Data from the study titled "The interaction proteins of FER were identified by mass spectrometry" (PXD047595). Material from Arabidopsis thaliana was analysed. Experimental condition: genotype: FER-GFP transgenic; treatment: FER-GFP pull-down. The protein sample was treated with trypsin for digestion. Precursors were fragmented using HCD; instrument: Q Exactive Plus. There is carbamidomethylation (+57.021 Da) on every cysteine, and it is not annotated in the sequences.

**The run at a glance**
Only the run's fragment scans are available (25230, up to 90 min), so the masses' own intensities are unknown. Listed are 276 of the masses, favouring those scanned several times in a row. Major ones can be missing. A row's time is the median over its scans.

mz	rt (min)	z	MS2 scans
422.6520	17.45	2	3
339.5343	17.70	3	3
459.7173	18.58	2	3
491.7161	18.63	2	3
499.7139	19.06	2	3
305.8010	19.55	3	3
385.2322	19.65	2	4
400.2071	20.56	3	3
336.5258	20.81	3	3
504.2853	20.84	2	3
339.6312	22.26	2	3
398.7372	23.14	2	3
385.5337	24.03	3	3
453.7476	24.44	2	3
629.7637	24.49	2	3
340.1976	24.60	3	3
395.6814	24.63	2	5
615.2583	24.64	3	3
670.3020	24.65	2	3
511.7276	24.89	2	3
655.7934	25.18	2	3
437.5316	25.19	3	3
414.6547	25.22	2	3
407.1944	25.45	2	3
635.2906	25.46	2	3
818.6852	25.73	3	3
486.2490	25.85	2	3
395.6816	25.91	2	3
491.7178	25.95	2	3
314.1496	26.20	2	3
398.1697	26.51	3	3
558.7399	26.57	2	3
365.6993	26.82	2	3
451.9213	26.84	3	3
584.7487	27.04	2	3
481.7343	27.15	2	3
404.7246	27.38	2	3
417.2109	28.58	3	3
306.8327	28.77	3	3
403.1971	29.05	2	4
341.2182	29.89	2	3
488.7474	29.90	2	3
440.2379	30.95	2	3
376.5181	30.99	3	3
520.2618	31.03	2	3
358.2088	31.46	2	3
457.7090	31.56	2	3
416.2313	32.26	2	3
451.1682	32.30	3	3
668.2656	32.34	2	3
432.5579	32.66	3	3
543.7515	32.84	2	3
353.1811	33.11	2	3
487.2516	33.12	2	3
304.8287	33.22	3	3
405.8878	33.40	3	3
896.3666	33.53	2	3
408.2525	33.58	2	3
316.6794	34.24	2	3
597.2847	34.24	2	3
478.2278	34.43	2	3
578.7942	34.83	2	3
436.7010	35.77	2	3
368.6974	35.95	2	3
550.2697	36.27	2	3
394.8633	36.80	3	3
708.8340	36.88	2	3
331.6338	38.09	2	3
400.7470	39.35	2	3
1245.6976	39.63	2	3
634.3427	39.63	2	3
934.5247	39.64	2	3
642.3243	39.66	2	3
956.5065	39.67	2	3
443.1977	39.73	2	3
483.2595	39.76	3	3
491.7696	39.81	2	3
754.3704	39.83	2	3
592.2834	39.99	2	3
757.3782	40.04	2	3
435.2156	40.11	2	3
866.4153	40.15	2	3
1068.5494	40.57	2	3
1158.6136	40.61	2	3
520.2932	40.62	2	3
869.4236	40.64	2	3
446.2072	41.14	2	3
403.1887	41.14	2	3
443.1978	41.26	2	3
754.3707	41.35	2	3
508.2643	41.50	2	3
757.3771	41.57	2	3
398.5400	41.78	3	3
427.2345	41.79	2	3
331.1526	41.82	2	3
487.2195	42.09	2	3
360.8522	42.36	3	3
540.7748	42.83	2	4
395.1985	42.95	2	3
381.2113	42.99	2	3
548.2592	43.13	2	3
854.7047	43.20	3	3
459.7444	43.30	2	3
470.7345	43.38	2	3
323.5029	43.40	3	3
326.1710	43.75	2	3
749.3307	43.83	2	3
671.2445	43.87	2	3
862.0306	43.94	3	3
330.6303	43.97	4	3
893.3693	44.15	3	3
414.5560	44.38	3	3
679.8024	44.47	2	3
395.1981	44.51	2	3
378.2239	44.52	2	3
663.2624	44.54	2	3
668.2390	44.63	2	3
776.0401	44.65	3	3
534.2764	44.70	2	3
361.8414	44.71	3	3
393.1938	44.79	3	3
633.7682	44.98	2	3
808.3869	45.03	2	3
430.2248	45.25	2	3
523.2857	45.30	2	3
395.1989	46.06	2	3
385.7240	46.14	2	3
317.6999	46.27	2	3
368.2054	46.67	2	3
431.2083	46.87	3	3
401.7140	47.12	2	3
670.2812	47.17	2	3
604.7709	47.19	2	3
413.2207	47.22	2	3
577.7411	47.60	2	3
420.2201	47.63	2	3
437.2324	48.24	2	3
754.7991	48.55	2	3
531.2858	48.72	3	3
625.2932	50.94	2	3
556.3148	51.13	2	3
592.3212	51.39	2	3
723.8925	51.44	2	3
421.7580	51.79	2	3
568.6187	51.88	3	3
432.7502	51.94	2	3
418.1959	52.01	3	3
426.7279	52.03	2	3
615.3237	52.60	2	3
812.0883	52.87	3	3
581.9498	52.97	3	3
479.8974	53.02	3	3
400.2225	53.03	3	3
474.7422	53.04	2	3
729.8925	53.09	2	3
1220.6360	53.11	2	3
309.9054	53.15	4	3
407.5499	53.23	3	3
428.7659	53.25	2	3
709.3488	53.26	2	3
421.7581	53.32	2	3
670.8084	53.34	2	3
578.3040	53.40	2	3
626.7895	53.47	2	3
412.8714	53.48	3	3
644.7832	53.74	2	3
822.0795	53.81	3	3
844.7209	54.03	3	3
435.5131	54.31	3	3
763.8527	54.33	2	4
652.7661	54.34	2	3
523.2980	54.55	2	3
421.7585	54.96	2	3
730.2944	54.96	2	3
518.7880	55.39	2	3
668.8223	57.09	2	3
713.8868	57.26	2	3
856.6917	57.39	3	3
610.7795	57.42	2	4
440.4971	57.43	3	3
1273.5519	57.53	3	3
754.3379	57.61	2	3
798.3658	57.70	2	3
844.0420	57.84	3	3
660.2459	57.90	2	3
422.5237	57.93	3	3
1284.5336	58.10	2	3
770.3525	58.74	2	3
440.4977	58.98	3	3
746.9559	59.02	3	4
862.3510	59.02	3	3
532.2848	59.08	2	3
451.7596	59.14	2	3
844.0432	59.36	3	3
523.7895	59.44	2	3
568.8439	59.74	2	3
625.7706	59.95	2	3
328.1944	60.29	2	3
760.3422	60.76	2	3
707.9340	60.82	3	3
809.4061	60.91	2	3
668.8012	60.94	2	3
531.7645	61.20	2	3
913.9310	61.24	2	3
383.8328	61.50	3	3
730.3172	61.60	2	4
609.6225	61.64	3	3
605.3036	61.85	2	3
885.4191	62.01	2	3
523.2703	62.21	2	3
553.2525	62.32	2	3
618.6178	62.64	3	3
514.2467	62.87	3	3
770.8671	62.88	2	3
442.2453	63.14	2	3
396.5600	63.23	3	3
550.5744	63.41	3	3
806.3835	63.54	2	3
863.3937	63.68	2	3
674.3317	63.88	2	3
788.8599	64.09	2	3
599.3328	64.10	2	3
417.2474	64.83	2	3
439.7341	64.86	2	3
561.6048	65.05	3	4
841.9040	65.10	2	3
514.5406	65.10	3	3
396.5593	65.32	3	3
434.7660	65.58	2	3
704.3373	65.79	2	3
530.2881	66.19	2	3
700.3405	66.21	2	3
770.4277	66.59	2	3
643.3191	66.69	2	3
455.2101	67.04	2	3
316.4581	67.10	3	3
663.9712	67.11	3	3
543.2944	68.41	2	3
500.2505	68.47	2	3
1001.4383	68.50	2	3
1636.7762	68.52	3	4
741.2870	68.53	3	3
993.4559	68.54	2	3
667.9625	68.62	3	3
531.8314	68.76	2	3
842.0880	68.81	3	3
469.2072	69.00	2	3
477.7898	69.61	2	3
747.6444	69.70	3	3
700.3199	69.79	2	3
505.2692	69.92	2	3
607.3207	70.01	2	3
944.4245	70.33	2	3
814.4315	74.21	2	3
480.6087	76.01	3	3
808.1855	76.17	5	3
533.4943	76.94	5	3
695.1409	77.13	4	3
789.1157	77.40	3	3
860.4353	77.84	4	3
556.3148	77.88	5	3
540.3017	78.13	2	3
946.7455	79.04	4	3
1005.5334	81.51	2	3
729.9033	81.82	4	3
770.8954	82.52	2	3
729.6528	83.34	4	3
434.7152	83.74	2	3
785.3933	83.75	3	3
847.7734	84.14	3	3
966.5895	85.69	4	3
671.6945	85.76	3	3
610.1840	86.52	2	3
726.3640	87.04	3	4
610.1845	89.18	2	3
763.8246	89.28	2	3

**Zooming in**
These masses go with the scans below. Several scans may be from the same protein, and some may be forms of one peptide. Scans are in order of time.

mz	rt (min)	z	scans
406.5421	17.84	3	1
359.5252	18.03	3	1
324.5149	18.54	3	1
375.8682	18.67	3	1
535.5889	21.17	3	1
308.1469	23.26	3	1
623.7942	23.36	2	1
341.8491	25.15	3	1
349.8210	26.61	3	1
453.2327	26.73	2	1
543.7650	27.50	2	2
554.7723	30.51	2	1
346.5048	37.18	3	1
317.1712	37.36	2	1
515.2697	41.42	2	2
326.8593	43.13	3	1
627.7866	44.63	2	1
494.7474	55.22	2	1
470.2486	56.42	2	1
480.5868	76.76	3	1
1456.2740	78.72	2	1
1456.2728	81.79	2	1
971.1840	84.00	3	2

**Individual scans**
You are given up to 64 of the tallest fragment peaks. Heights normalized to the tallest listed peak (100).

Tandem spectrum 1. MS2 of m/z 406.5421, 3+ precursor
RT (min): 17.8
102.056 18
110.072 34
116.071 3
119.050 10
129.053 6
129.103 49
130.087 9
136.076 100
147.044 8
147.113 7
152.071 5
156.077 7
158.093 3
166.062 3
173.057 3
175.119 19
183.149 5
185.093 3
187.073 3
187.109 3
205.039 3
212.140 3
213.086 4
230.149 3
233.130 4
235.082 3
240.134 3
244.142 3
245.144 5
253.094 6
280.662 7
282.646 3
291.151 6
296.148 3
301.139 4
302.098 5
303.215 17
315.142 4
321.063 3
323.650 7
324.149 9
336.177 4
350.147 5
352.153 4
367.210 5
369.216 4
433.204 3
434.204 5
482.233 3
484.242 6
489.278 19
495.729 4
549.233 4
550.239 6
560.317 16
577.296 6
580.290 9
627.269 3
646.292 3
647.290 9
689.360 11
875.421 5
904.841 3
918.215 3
Likeliest peptide: KVDGEEAGEKR
ID confidence: 99%
From: Protein REDUCED CHLOROPLAST COVERAGE 3 (REC3, F4HZK4)
Fragment annotation:
| m/z | ion |
|---|---|
| 102.056 | Imm-E |
| 158.093 | y1-NH3 |
| 175.119 | y1 |
| 245.144 | y4++ |
| 280.662 | y5++ |
| 302.098 | int DGE |
| 303.215 | y2 |
| 336.177 | y6-H2O++ |
| 489.278 | y4 |
| 495.729 | y9++ |
| 560.317 | y5 |
| 689.360 | y6 |
| 875.421 | y8 |

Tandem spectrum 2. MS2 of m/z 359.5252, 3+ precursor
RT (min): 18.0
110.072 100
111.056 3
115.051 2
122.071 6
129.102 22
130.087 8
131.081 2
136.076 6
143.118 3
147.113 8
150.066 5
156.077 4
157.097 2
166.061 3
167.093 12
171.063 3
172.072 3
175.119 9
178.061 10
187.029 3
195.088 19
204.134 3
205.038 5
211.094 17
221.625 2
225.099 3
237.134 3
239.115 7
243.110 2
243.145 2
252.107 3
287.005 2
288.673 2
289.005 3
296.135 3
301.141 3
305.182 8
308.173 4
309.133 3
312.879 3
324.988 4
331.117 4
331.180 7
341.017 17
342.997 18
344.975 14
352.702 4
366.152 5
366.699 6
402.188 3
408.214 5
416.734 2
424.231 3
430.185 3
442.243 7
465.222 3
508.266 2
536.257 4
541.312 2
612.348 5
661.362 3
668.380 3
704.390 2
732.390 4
Likeliest peptide: GHGGGVAVHTGK
ID confidence: 99%
From: BURP domain protein RD22 (RD22, Q08298)
Fragment annotation:
| m/z | ion |
|---|---|
| 110.072 | Imm-H |
| 115.051 | int GG |
| 129.102 | y1-H2O |
| 130.087 | y1-NH3 |
| 147.113 | y1 |
| 157.097 | int GV |
| 167.093 | a2 |
| 172.072 | int GGG |
| 195.088 | b2 |
| 204.134 | y2 |
| 221.625 | y4++ |
| 237.134 | int VH |
| 239.115 | int HT |
| 252.107 | b3 |
| 296.135 | int HTG |
| 305.182 | y3 |
| 308.173 | int AVH |
| 309.133 | b4 |
| 366.152 | b5 |
| 424.231 | y4-H2O |
| 442.243 | y4 |
| 465.222 | b6 |
| 508.266 | a7 |
| 536.257 | b7 |
| 541.312 | y5 |
| 612.348 | y6 |

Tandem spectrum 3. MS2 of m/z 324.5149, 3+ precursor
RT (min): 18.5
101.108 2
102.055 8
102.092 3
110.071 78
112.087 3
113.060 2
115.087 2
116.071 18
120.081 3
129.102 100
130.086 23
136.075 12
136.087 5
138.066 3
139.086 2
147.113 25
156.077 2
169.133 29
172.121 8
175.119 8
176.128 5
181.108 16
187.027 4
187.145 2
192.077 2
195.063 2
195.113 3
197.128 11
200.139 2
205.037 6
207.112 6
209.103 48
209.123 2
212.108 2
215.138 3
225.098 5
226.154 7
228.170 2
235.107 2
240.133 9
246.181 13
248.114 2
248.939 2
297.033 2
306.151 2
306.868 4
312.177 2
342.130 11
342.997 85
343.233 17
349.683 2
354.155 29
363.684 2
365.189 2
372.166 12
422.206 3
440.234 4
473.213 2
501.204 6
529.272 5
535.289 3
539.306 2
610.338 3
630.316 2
Likeliest peptide: HAYEKPVK
ID confidence: 98%
From: Ubiquitin C-terminal hydrolase 12 (UBP12, Q9FPT1) (or a close relative)
Fragment annotation:
| m/z | ion |
|---|---|
| 101.108 | Imm-K |
| 102.055 | Imm-E |
| 110.071 | Imm-H |
| 129.102 | y1-H2O |
| 130.086 | y1-NH3 |
| 136.075 | Imm-Y |
| 147.113 | y1 |
| 169.133 | int PV-CO |
| 172.121 | y3++ |
| 181.108 | a2 |
| 197.128 | int PV |
| 207.112 | int AY-CO |
| 209.103 | b2 |
| 226.154 | int KP |
| 228.170 | y2-H2O |
| 235.107 | int AY |
| 246.181 | y2 |
| 306.151 | b5-H2O++ |
| 343.233 | y3 |
| 354.155 | b3-H2O |
| 363.684 | b6++ |
| 372.166 | b3 |
| 473.213 | a4 |
| 501.204 | b4 |

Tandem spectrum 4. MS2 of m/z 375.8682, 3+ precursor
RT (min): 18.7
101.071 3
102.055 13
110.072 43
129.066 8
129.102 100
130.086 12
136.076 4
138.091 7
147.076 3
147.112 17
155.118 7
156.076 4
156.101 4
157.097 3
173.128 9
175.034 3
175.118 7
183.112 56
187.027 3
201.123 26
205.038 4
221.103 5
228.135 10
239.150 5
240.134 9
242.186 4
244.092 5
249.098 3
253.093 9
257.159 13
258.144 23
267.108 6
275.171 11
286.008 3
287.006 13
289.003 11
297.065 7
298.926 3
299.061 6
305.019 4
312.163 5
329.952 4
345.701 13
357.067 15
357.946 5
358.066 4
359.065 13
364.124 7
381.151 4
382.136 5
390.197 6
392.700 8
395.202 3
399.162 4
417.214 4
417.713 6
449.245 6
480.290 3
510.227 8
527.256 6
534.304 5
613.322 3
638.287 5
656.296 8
Likeliest peptide: EVLKEHDQK
ID confidence: 99%
From: Cytochrome P450 98A3 (CYP98A3, O22203)
Fragment annotation:
| m/z | ion |
|---|---|
| 101.071 | Imm-Q |
| 102.055 | a1 |
| 110.072 | Imm-H |
| 129.102 | y1-H2O |
| 130.086 | y1-NH3 |
| 138.091 | y2++ |
| 147.112 | y1 |
| 201.123 | a2 |
| 257.159 | y2-H2O |
| 258.144 | y2-NH3 |
| 275.171 | y2 |
| 364.124 | int EHD-H2O |
| 381.151 | int HDQ |
| 382.136 | int EHD |
| 390.197 | y3 |
| 392.700 | y6++ |
| 395.202 | int KEH |
| 417.214 | b7-H2O++ |
| 449.245 | y7++ |
| 510.227 | y4-NH3 |
| 527.256 | y4 |
| 638.287 | y5-H2O |
| 656.296 | y5 |

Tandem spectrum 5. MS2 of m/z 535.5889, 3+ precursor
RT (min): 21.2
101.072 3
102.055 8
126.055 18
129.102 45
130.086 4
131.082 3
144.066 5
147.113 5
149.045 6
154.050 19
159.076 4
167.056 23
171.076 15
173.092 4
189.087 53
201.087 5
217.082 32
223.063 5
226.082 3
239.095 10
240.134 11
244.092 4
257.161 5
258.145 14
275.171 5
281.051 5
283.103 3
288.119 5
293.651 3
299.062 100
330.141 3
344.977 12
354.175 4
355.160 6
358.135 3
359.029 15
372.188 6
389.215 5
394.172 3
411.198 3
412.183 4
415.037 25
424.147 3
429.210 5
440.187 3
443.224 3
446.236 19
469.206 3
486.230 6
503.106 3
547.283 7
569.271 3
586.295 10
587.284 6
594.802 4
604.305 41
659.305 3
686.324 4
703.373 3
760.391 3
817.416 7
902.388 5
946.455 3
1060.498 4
Likeliest peptide: SEAEKNEGGVGTGNQK
ID confidence: 99%
From: Small ribosomal subunit protein RACK1x (RACK1C, Q9LV28)
Fragment annotation:
| m/z | ion |
|---|---|
| 101.072 | Imm-Q |
| 102.055 | Imm-E |
| 129.102 | y1-H2O |
| 130.086 | y1-NH3 |
| 147.113 | y1 |
| 189.087 | a2 |
| 217.082 | b2 |
| 226.082 | int EGG-H2O |
| 244.092 | int EGG |
| 257.161 | y2-H2O |
| 258.145 | y2-NH3 |
| 275.171 | y2 |
| 288.119 | b3 |
| 293.651 | y6-H2O++ |
| 330.141 | int GTGN |
| 358.135 | int NEGG |
| 372.188 | y3-NH3 |
| 389.215 | y3 |
| 429.210 | y4-NH3 |
| 443.224 | int AEKN |
| 446.236 | y4 |
| 547.283 | y5 |
| 586.295 | y6-H2O |
| 587.284 | y6-NH3 |
| 594.802 | y12++ |
| 604.305 | y6 |
| 659.305 | b6 |
| 686.324 | y14-NH3++ |
| 703.373 | y7 |
| 760.391 | y8 |
| 817.416 | y9 |
| 902.388 | b9 |
| 946.455 | y10 |
| 1060.498 | y11 |

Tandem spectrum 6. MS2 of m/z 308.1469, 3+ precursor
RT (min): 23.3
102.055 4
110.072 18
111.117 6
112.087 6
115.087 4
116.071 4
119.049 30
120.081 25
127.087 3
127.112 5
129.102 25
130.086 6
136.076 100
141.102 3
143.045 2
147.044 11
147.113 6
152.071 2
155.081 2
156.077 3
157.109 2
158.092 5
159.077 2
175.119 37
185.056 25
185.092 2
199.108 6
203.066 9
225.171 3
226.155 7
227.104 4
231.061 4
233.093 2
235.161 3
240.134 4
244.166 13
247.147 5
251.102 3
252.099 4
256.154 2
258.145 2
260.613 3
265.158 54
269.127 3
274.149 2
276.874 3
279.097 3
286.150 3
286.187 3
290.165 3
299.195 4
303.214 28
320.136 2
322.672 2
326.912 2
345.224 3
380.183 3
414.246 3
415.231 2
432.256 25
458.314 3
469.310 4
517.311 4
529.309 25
Likeliest peptide: YDDPEKR
ID confidence: 99%
From: NADH dehydrogenase [ubiquinone] iron-sulfur protein 3 (NAD9, Q95748)
Fragment annotation:
| m/z | ion |
|---|---|
| 102.055 | Imm-E |
| 112.087 | Imm-R-NH3 |
| 136.076 | Imm-Y |
| 157.109 | y1-H2O |
| 158.092 | y1-NH3 |
| 175.119 | y1 |
| 199.108 | int PE-CO |
| 203.066 | int DD-CO |
| 227.104 | int PE |
| 231.061 | int DD |
| 240.134 | int EK-H2O |
| 251.102 | a2 |
| 256.154 | y4-H2O++ |
| 258.145 | int EK |
| 265.158 | y4++ |
| 279.097 | b2 |
| 286.187 | y2-NH3 |
| 303.214 | y2 |
| 322.672 | y5++ |
| 380.183 | y6++ |
| 414.246 | y3-H2O |
| 415.231 | y3-NH3 |
| 432.256 | y3 |
| 529.309 | y4 |

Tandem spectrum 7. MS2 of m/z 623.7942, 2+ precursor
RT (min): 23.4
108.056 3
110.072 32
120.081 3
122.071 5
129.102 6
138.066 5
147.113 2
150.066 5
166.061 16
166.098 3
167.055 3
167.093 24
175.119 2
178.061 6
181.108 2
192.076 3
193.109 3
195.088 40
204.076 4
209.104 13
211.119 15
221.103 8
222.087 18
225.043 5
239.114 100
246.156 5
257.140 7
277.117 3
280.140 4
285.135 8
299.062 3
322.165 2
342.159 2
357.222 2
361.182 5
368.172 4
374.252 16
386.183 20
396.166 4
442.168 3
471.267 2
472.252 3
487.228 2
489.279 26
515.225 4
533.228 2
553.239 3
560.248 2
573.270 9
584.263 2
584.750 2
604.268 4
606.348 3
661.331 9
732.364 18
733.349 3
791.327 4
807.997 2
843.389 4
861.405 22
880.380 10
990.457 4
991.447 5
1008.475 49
Likeliest peptide: THFEAGDDRAK
ID confidence: 99%
From: Photosystem I reaction center subunit V, chloroplastic (PSAG, Q9S7N7)
Fragment annotation:
| m/z | ion |
|---|---|
| 110.072 | Imm-H |
| 120.081 | Imm-F |
| 129.102 | y1-H2O |
| 147.113 | y1 |
| 211.119 | a2 |
| 221.103 | b2-H2O |
| 239.114 | b2 |
| 257.140 | int HF-CO |
| 277.117 | int FE |
| 285.135 | int HF |
| 322.165 | y6-H2O++ |
| 357.222 | y3-NH3 |
| 368.172 | b3-H2O |
| 374.252 | y3 |
| 386.183 | b3 |
| 471.267 | y4-H2O |
| 472.252 | y4-NH3 |
| 487.228 | a4 |
| 489.279 | y4 |
| 515.225 | b4 |
| 573.270 | y10++ |
| 661.331 | y6 |
| 732.364 | y7 |
| 843.389 | y8-H2O |
| 861.405 | y8 |
| 990.457 | y9-H2O |
| 991.447 | y9-NH3 |
| 1008.475 | y9 |

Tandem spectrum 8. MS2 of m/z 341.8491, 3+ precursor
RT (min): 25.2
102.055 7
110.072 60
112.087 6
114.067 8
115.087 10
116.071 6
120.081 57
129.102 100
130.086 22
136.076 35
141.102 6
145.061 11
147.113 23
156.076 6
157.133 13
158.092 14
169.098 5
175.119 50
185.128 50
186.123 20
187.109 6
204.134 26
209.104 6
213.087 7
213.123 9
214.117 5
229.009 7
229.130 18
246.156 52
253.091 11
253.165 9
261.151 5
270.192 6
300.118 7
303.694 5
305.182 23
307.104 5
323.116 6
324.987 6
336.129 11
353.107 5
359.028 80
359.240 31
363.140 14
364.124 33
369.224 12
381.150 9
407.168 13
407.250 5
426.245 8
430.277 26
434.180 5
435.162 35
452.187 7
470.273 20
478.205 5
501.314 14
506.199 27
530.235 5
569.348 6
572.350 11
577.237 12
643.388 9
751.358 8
Likeliest peptide: QDHAAAAIAR
ID confidence: 99%
From: Adenosylhomocysteinase 1 (SAHH1, O23255) (or a close relative)
Fragment annotation:
| m/z | ion |
|---|---|
| 110.072 | Imm-H |
| 112.087 | Imm-R-NH3 |
| 158.092 | y1-NH3 |
| 175.119 | y1 |
| 214.117 | int AAA |
| 229.130 | y2-NH3 |
| 246.156 | y2 |
| 359.240 | y3 |
| 363.140 | b3-H2O |
| 364.124 | b3-NH3 |
| 381.150 | b3 |
| 430.277 | y4 |
| 434.180 | b4-H2O |
| 435.162 | b4-NH3 |
| 452.187 | b4 |
| 501.314 | y5 |
| 506.199 | b5-NH3 |
| 572.350 | y6 |
| 577.237 | b6-NH3 |
| 643.388 | y7 |

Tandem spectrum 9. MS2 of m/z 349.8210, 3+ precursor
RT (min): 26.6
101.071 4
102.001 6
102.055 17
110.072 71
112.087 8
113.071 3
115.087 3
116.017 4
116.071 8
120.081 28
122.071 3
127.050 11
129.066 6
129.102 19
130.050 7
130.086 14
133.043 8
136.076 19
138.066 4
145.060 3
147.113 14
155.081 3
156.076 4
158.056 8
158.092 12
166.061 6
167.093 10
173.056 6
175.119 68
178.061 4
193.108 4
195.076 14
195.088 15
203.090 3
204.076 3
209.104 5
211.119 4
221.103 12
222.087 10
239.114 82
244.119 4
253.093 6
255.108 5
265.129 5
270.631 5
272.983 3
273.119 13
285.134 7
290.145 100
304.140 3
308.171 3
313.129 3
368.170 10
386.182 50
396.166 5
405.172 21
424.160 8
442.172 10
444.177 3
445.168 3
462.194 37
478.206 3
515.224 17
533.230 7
Compared with scan 7, the neutral mass is about 199.13 Da lighter. The peaks in common include that scan's b2, b3 and b4. Shifted by that mass: that scan's y3 to 175.119 (y1 here), y4 to 290.145 (y2 here), y6 to 462.194 (y4 here), y7 to 533.230 (y5 here).
Likeliest peptide: THFEAGDDR
ID confidence: 99%
From: Photosystem I reaction center subunit V, chloroplastic (PSAG, Q9S7N7)
Fragment annotation:
| m/z | ion |
|---|---|
| 101.071 | int AG-CO |
| 102.055 | Imm-E |
| 110.072 | Imm-H |
| 112.087 | Imm-R-NH3 |
| 120.081 | Imm-F |
| 129.066 | int AG |
| 145.060 | int GD-CO |
| 158.092 | y1-NH3 |
| 173.056 | int GD |
| 175.119 | y1 |
| 203.090 | y3++ |
| 211.119 | a2 |
| 221.103 | b2-H2O |
| 239.114 | b2 |
| 273.119 | y2-NH3 |
| 285.134 | int HF |
| 290.145 | y2 |
| 368.170 | b3-H2O |
| 386.182 | b3 |
| 396.166 | y7-H2O++ |
| 405.172 | y3 |
| 445.168 | y4-NH3 |
| 462.194 | y4 |
| 515.224 | b4 |
| 533.230 | y5 |

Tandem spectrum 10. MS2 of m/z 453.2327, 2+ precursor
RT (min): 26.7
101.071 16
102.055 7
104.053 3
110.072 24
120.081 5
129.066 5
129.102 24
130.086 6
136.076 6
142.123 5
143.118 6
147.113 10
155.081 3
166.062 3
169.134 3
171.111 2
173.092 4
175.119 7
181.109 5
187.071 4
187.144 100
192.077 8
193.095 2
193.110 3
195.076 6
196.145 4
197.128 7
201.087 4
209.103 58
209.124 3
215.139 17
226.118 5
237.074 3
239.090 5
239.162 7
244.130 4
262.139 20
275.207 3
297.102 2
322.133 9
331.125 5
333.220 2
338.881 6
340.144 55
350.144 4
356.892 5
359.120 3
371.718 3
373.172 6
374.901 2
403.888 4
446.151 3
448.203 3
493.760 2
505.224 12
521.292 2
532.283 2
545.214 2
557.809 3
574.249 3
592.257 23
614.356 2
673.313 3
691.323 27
Likeliest peptide: TIVSGGEDK
ID confidence: 99%
From: Eukaryotic translation initiation factor 3 subunit I (TIF3I1, Q38884)
Fragment annotation:
| m/z | ion |
|---|---|
| 102.055 | Imm-E |
| 129.102 | y1-H2O |
| 130.086 | y1-NH3 |
| 147.113 | y1 |
| 187.144 | a2 |
| 197.128 | b2-H2O |
| 215.139 | b2 |
| 244.130 | y2-H2O |
| 262.139 | y2 |
| 331.125 | int SGGE |
| 359.120 | int GGED |
| 373.172 | y3-H2O |
| 448.203 | y4 |
| 505.224 | y5 |
| 574.249 | y6-H2O |
| 592.257 | y6 |
| 673.313 | y7-H2O |
| 691.323 | y7 |

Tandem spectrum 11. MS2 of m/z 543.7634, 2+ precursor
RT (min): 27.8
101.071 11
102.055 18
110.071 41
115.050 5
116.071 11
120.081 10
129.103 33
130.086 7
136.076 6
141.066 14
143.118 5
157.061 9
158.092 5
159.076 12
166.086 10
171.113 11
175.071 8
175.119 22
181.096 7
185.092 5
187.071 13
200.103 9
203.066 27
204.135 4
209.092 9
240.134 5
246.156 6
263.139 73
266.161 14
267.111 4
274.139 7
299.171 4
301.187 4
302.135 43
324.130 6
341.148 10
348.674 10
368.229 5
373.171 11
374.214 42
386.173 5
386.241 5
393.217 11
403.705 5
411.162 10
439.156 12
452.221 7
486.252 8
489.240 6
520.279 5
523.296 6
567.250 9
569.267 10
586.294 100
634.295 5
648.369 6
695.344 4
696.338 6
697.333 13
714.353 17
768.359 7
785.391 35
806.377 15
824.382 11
Likeliest peptide: SDVAQPDQAR
ID confidence: 99%
From: rRNA 2'-O-methyltransferase fibrillarin 1 (FIB1, Q9FEF8) (or a close relative)
Fragment annotation:
| m/z | ion |
|---|---|
| 101.071 | Imm-Q |
| 143.118 | int VA-CO |
| 158.092 | y1-NH3 |
| 171.113 | int VA |
| 175.071 | a2 |
| 175.119 | y1 |
| 200.103 | int AQ |
| 203.066 | b2 |
| 246.156 | y2 |
| 274.139 | a3 |
| 299.171 | int VAQ |
| 302.135 | b3 |
| 341.148 | int QPD |
| 348.674 | y6-H2O++ |
| 373.171 | b4 |
| 374.214 | y3 |
| 489.240 | y4 |
| 569.267 | y5-NH3 |
| 586.294 | y5 |
| 696.338 | y6-H2O |
| 714.353 | y6 |
| 768.359 | y7-NH3 |
| 785.391 | y7 |

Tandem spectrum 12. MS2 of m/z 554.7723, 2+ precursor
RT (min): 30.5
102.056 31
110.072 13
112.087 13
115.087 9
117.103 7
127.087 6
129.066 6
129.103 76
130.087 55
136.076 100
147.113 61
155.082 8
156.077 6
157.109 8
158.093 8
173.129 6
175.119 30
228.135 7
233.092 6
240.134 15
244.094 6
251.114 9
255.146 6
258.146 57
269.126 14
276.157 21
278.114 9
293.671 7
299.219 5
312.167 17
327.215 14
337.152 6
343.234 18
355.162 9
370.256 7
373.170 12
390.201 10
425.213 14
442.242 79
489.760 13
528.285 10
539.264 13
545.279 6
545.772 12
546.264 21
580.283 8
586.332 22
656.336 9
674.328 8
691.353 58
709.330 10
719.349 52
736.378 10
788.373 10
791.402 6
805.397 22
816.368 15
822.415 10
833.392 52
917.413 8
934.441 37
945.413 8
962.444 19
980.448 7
Likeliest peptide: RGLDNYNEK
ID confidence: 99%
From: AT4g30010/F6G3_40 (At4g30010, Q9SZV4)
Fragment annotation:
| m/z | ion |
|---|---|
| 102.056 | Imm-E |
| 112.087 | Imm-R-NH3 |
| 129.103 | y1-H2O |
| 130.087 | y1-NH3 |
| 136.076 | Imm-Y |
| 147.113 | y1 |
| 244.094 | int NE |
| 258.146 | y2-H2O |
| 276.157 | y2 |
| 278.114 | int NY |
| 299.219 | a3 |
| 327.215 | b3 |
| 373.170 | y3-NH3 |
| 390.201 | y3 |
| 425.213 | b4-NH3 |
| 442.242 | b4 |
| 539.264 | b5-NH3 |
| 545.772 | precursor-H2O++ |
| 546.264 | precursor-NH3++ |
| 691.353 | a6 |
| 719.349 | b6 |
| 805.397 | a7 |
| 816.368 | b7-NH3 |
| 833.392 | b7 |
| 934.441 | a8 |
| 945.413 | b8-NH3 |
| 962.444 | b8 |
Apparently also in the isolation window: ERIEQYNR (2+, m/z 554.28): y1 175.119, y4 580.283, b5 656.336, y5 709.330, y6 822.415

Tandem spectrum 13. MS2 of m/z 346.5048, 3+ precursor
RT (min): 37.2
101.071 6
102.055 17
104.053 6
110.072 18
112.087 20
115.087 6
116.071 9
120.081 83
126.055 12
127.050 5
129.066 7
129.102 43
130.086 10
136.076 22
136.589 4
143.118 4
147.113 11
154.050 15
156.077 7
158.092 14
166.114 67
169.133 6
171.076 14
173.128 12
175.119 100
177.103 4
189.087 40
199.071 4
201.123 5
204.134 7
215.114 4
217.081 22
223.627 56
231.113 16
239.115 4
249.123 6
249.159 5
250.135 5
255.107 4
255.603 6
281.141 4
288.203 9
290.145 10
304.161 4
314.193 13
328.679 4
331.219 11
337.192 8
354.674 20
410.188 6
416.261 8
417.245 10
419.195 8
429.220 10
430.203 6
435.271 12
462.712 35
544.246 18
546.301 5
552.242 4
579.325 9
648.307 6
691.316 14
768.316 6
Likeliest peptide: LSEFDDRR
ID confidence: 99%
From: Leucine-rich repeat extensin-like protein 4 (LRX4, Q9LHF1)
Fragment annotation:
| m/z | ion |
|---|---|
| 102.055 | Imm-E |
| 112.087 | Imm-R-NH3 |
| 120.081 | Imm-F |
| 158.092 | y1-NH3 |
| 166.114 | y2++ |
| 173.128 | a2 |
| 175.119 | y1 |
| 189.087 | int SE-CO |
| 199.071 | int SE-H2O |
| 201.123 | b2 |
| 215.114 | y3-NH3++ |
| 217.081 | int SE |
| 223.627 | y3++ |
| 281.141 | y4++ |
| 314.193 | y2-NH3 |
| 331.219 | y2 |
| 354.674 | y5++ |
| 410.188 | y6-H2O++ |
| 419.195 | y6++ |
| 429.220 | y3-NH3 |
| 462.712 | y7++ |
| 544.246 | y4-NH3 |
| 691.316 | y5-NH3 |

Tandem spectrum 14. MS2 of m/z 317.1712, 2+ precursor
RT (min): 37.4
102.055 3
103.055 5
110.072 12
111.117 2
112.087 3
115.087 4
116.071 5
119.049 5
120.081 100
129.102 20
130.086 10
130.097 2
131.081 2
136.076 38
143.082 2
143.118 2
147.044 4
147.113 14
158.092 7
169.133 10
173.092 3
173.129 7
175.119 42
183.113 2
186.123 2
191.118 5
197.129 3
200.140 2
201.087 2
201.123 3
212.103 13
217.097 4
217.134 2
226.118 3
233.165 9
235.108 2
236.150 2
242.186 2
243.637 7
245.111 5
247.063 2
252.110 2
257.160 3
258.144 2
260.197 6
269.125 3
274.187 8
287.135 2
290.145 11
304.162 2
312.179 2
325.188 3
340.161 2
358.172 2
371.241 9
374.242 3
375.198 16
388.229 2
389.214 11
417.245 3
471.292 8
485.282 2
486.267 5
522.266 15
Likeliest peptide: unassigned

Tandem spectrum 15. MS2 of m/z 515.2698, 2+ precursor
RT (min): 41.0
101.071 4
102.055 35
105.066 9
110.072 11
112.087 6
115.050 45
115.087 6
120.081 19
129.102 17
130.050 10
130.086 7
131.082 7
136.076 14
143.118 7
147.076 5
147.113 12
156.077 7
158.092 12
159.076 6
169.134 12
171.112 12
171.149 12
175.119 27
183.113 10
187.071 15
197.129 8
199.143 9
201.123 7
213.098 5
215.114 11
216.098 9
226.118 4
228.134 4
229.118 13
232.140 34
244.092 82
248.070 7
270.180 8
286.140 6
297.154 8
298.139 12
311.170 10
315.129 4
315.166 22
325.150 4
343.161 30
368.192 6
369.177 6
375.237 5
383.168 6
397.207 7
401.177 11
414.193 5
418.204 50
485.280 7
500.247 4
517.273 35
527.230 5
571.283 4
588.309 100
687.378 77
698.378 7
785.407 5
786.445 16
Likeliest peptide: GGEVVAVGEGR
ID confidence: 99%
From: 20 kDa chaperonin, chloroplastic (CPN20, O65282)
Fragment annotation:
| m/z | ion |
|---|---|
| 102.055 | Imm-E |
| 112.087 | Imm-R-NH3 |
| 115.050 | b2 |
| 143.118 | int VA-CO |
| 158.092 | y1-NH3 |
| 159.076 | int GE-CO |
| 171.112 | int VA |
| 171.149 | int VV-CO |
| 175.119 | y1 |
| 187.071 | int GE |
| 199.143 | int VV |
| 201.123 | int EV-CO |
| 215.114 | y2-NH3 |
| 216.098 | a3 |
| 228.134 | int AVG |
| 229.118 | int EV |
| 232.140 | y2 |
| 244.092 | b3 |
| 270.180 | int VVA |
| 286.140 | int GEV |
| 315.166 | a4 |
| 325.150 | b4-H2O |
| 343.161 | b4 |
| 401.177 | y4-NH3 |
| 418.204 | y4 |
| 500.247 | y5-NH3 |
| 517.273 | y5 |
| 571.283 | y6-NH3 |
| 588.309 | y6 |
| 687.378 | y7 |
| 786.445 | y8 |

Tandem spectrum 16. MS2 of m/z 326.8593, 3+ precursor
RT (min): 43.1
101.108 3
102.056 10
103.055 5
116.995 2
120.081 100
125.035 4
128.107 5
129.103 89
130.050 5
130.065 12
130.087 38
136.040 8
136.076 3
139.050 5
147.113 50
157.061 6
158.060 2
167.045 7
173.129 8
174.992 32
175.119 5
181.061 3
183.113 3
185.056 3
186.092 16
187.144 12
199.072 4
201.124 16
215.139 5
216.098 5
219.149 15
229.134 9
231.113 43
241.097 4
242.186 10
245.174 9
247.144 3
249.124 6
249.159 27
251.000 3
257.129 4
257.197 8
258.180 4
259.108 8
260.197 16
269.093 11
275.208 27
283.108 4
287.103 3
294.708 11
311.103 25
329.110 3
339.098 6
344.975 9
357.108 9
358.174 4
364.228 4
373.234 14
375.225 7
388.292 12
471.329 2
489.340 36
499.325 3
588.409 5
Likeliest peptide: NEFVTLKK
ID confidence: 50%
Other possibilities: NEFVTIKK (confidence 50%)
I/L variants: identical fragment masses.
From: Keratin, type II cytoskeletal 1 (KRT1, P04264, Homo sapiens) (or a close relative), a common contaminant
Fragment annotation for the first candidate:
| m/z | ion |
|---|---|
| 101.108 | Imm-K |
| 102.056 | Imm-E |
| 120.081 | Imm-F |
| 129.103 | y1-H2O |
| 130.087 | y1-NH3 |
| 147.113 | y1 |
| 216.098 | a2 |
| 245.174 | y4++ |
| 257.197 | y2-H2O |
| 258.180 | y2-NH3 |
| 275.208 | y2 |
| 294.708 | y5++ |
| 388.292 | y3 |
| 471.329 | y4-H2O |
| 489.340 | y4 |
| 588.409 | y5 |

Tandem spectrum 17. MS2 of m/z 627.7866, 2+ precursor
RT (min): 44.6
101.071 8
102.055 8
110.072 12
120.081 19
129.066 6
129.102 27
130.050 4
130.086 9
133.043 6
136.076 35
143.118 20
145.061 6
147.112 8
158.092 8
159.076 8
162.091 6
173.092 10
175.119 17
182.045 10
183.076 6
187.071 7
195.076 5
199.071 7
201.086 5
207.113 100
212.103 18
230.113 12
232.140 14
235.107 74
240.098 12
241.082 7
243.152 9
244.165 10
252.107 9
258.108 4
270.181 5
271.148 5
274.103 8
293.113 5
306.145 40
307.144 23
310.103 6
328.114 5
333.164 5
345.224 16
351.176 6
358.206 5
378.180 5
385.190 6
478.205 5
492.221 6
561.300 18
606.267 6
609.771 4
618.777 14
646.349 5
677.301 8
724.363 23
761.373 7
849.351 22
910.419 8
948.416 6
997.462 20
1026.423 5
Likeliest peptide: QESGEYSEIGR
ID confidence: 99%
From: UDP-glycosyltransferase 85A2 (UGT85A2, Q9ZWJ3)
Fragment annotation:
| m/z | ion |
|---|---|
| 101.071 | a1 |
| 102.055 | Imm-E |
| 136.076 | Imm-Y |
| 158.092 | y1-NH3 |
| 175.119 | y1 |
| 230.113 | a2 |
| 232.140 | y2 |
| 240.098 | b2-H2O |
| 241.082 | b2-NH3 |
| 258.108 | b2 |
| 274.103 | int ESG |
| 328.114 | b3-NH3 |
| 345.224 | y3 |
| 561.300 | y5 |
| 618.777 | precursor-H2O++ |
| 724.363 | y6 |
| 910.419 | y8 |
| 997.462 | y9 |

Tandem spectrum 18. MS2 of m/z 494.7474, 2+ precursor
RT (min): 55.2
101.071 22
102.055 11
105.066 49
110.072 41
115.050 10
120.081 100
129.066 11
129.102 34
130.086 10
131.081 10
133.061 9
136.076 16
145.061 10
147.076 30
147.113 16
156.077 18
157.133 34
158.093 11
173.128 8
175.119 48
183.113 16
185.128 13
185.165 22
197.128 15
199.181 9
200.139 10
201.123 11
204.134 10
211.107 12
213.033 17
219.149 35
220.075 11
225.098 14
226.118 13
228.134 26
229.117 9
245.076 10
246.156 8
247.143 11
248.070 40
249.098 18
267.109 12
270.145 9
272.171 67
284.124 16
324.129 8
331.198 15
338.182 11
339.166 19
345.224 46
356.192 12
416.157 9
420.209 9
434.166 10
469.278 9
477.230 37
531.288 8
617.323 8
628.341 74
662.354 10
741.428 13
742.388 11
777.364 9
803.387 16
Likeliest peptide: SCLPADIGR
ID confidence: 99%
From: Leucine-rich repeat extensin-like protein 4 (LRX4, Q9LHF1)
Fragment annotation:
| m/z | ion |
|---|---|
| 158.093 | y1-NH3 |
| 175.119 | y1 |
| 220.075 | a2 |
| 248.070 | b2 |
| 345.224 | y3 |
| 531.288 | y5 |
| 628.341 | y6 |
| 741.428 | y7 |

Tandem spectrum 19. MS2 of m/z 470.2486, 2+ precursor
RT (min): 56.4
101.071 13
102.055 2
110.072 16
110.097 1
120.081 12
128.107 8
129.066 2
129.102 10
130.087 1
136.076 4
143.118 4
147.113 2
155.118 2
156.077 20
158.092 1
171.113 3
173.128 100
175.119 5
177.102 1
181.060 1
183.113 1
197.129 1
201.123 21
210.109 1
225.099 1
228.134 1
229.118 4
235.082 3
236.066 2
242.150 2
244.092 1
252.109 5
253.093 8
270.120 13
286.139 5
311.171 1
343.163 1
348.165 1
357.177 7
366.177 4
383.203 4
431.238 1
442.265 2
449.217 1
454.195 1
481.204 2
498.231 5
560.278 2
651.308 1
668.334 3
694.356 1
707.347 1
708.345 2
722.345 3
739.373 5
Likeliest peptide: TVAGIDLNH
ID confidence: 99%
From: Leucine-rich repeat extensin-like protein 4 (LRX4, Q9LHF1) (or a close relative)
Fragment annotation:
| m/z | ion |
|---|---|
| 101.071 | int AG-CO |
| 110.072 | Imm-H |
| 129.066 | int AG |
| 143.118 | int VA-CO |
| 156.077 | y1 |
| 171.113 | int VA |
| 173.128 | a2 |
| 183.113 | b2-H2O |
| 201.123 | b2 |
| 228.134 | int LN |
| 229.118 | int ID |
| 242.150 | int AGI |
| 252.109 | y2-H2O |
| 253.093 | y2-NH3 |
| 270.120 | y2 |
| 286.139 | int GID |
| 311.171 | b4-H2O |
| 343.163 | int DLN |
| 357.177 | int AGID |
| 366.177 | y3-NH3 |
| 383.203 | y3 |
| 442.265 | b5 |
| 481.204 | y4-NH3 |
| 498.231 | y4 |
| 651.308 | y6-NH3 |
| 668.334 | y6 |
| 722.345 | y7-NH3 |
| 739.373 | y7 |

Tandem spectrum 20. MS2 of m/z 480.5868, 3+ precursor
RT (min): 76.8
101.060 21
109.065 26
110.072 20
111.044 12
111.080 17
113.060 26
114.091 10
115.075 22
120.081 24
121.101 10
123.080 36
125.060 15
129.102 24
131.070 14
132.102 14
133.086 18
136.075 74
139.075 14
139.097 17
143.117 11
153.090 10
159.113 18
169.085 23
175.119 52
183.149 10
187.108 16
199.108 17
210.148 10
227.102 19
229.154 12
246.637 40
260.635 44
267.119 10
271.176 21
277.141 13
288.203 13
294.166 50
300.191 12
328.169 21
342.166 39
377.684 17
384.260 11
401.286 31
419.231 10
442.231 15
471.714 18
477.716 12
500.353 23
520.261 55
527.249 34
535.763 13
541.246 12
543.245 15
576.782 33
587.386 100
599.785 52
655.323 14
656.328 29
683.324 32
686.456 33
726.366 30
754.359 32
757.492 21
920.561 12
Likeliest peptide: none found
A peptide near this m/z would explain some peaks: RHPEYAVSVLLR (3+, m/z 480.61): y1 175.119, y2 288.203, b2 294.166, y3 401.286, y4 500.353, b4 520.261, y5 587.386, b5 683.324, y6 686.456, b6 754.359, y7 757.492, y8 920.561

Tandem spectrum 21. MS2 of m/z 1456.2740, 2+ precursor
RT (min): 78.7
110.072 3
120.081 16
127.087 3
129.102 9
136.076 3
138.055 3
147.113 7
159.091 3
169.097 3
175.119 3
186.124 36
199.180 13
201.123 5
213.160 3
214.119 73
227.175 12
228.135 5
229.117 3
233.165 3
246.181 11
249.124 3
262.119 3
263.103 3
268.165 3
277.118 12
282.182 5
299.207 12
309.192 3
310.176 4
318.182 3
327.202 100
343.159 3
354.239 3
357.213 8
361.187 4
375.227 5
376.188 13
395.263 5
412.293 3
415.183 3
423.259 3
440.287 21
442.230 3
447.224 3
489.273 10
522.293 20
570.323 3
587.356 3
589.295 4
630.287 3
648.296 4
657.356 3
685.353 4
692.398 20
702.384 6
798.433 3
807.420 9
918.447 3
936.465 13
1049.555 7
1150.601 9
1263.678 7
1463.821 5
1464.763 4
Likeliest peptide: NVLIFDLGGGTFDVSLLTIEEGVFEVK
ID confidence: 99%
From: Heat shock 70 kDa protein 5 (HSP70-5, Q9S9N1)
Fragment annotation:
| m/z | ion |
|---|---|
| 120.081 | Imm-F |
| 129.102 | y1-H2O |
| 147.113 | y1 |
| 186.124 | a2 |
| 199.180 | int LI-CO |
| 201.123 | int SL |
| 213.160 | int VL |
| 214.119 | b2 |
| 227.175 | int LI |
| 228.135 | int LGG |
| 229.117 | int DL |
| 246.181 | y2 |
| 249.124 | int TF |
| 263.103 | int FD |
| 277.118 | int FE |
| 299.207 | a3 |
| 309.192 | b3-H2O |
| 310.176 | b3-NH3 |
| 327.202 | b3 |
| 343.159 | int DLGG |
| 357.213 | y3-H2O |
| 375.227 | y3 |
| 376.188 | int IFD |
| 412.293 | a4 |
| 415.183 | int EEGV |
| 423.259 | b4-NH3 |
| 440.287 | b4 |
| 489.273 | int LIFD |
| 522.293 | y4 |
| 570.323 | b5-NH3 |
| 587.356 | b5 |
| 685.353 | b6-NH3 |
| 702.384 | b6 |
| 798.433 | b7-NH3 |
| 807.420 | y7 |
| 936.465 | y8 |
| 1049.555 | y9 |
| 1150.601 | y10 |
| 1263.678 | y11 |

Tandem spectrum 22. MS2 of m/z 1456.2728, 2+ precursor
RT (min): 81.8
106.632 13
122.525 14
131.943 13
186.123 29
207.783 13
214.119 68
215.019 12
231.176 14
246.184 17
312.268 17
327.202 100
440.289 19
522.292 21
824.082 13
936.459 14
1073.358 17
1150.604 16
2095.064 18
The same precursor as scan 21, but 3 min later. Shared peaks include that scan's b2, b3, b4, y2, y4, y8 and y10.
Likeliest peptide: NVLIFDLGGGTFDVSLLTIEEGVFEVK
ID confidence: 90%
From: Heat shock 70 kDa protein 5 (HSP70-5, Q9S9N1)
Fragment annotation:
| m/z | ion |
|---|---|
| 186.123 | a2 |
| 214.119 | b2 |
| 246.184 | y2 |
| 327.202 | b3 |
| 440.289 | b4 |
| 522.292 | y4 |
| 936.459 | y8 |
| 1150.604 | y10 |

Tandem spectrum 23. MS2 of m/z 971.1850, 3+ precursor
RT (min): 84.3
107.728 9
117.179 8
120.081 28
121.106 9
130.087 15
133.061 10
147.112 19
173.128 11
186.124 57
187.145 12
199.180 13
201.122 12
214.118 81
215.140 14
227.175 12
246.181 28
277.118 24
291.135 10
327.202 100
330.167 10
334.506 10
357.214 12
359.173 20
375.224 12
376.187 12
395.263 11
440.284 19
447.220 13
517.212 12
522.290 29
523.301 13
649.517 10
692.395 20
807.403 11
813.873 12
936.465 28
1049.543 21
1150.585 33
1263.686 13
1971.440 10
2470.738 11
Same neutral mass as scan 21, at another charge, but 6 min later. The peaks in common include that scan's y1, y2, y3, y4, y8, y9, y10 and y11.
Likeliest peptide: NVLIFDLGGGTFDVSLLTIEEGVFEVK
ID confidence: 90%
From: Heat shock 70 kDa protein 5 (HSP70-5, Q9S9N1)
Fragment annotation:
| m/z | ion |
|---|---|
| 120.081 | Imm-F |
| 130.087 | y1-NH3 |
| 147.112 | y1 |
| 173.128 | int SL-CO |
| 186.124 | a2 |
| 187.145 | int LT-CO |
| 199.180 | int LI-CO |
| 201.122 | int SL |
| 214.118 | b2 |
| 215.140 | int LT |
| 227.175 | int LI |
| 246.181 | y2 |
| 277.118 | int FE |
| 327.202 | b3 |
| 357.214 | y3-H2O |
| 375.224 | y3 |
| 376.187 | int IFD |
| 440.284 | b4 |
| 522.290 | y4 |
| 936.465 | y8 |
| 1049.543 | y9 |
| 1150.585 | y10 |
| 1263.686 | y11 |

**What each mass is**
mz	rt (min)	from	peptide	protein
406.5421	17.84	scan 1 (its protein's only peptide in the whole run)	KVDGEEAGEKR	REC3 (rests on one peptide)
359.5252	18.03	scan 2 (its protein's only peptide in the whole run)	GHGGGVAVHTGK	RD22 (rests on one peptide)
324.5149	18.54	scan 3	HAYEKPVK	UBP12 (or a close relative)
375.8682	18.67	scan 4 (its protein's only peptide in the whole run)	EVLKEHDQK	CYP98A3 (rests on one peptide)
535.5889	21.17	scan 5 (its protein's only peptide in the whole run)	SEAEKNEGGVGTGNQK	RACK1C (rests on one peptide)
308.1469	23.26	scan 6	YDDPEKR	NAD9
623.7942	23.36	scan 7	THFEAGDDRAK	PSAG
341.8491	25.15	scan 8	QDHAAAAIAR	SAHH1 (or a close relative)
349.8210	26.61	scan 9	THFEAGDDR	PSAG
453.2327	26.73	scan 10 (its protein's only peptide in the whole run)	TIVSGGEDK	TIF3I1 (rests on one peptide)
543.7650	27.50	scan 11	SDVAQPDQAR	FIB1 (or a close relative)
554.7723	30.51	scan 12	RGLDNYNEK	AT4g30010/F6G3_40 (Q9SZV4)
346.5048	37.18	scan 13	LSEFDDRR	LRX4
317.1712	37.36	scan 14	no label	-
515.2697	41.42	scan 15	GGEVVAVGEGR	CPN20
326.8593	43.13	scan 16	NEFVTLKK (I or L uncertain)	KRT1 of Homo sapiens (or a close relative), a contaminant
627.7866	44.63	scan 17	QESGEYSEIGR	UGT85A2
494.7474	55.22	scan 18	SCLPADIGR	LRX4
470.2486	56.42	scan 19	TVAGIDLNH	LRX4 (or a close relative)
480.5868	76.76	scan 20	no label	-
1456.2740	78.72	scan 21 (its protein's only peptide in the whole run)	NVLIFDLGGGTFDVSLLTIEEGVFEVK	HSP70-5 (rests on one peptide)
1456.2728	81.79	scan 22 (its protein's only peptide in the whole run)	NVLIFDLGGGTFDVSLLTIEEGVFEVK	HSP70-5 (rests on one peptide)
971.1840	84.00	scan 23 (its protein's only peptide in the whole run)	NVLIFDLGGGTFDVSLLTIEEGVFEVK	HSP70-5 (rests on one peptide)

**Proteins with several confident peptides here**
- Scans 7 and 9: 2 peptides of Photosystem I reaction center subunit V, chloroplastic (PSAG, Q9S7N7). These scans cover residues 103-113 of its 160 residues.
- Scans 13, 18 and 19: 3 peptides of Leucine-rich repeat extensin-like protein 4 (LRX4, Q9LHF1). These scans cover residues 123-131, 278-286 and 358-365 of its 494 residues. 1 of the peptides could also come from a close relative.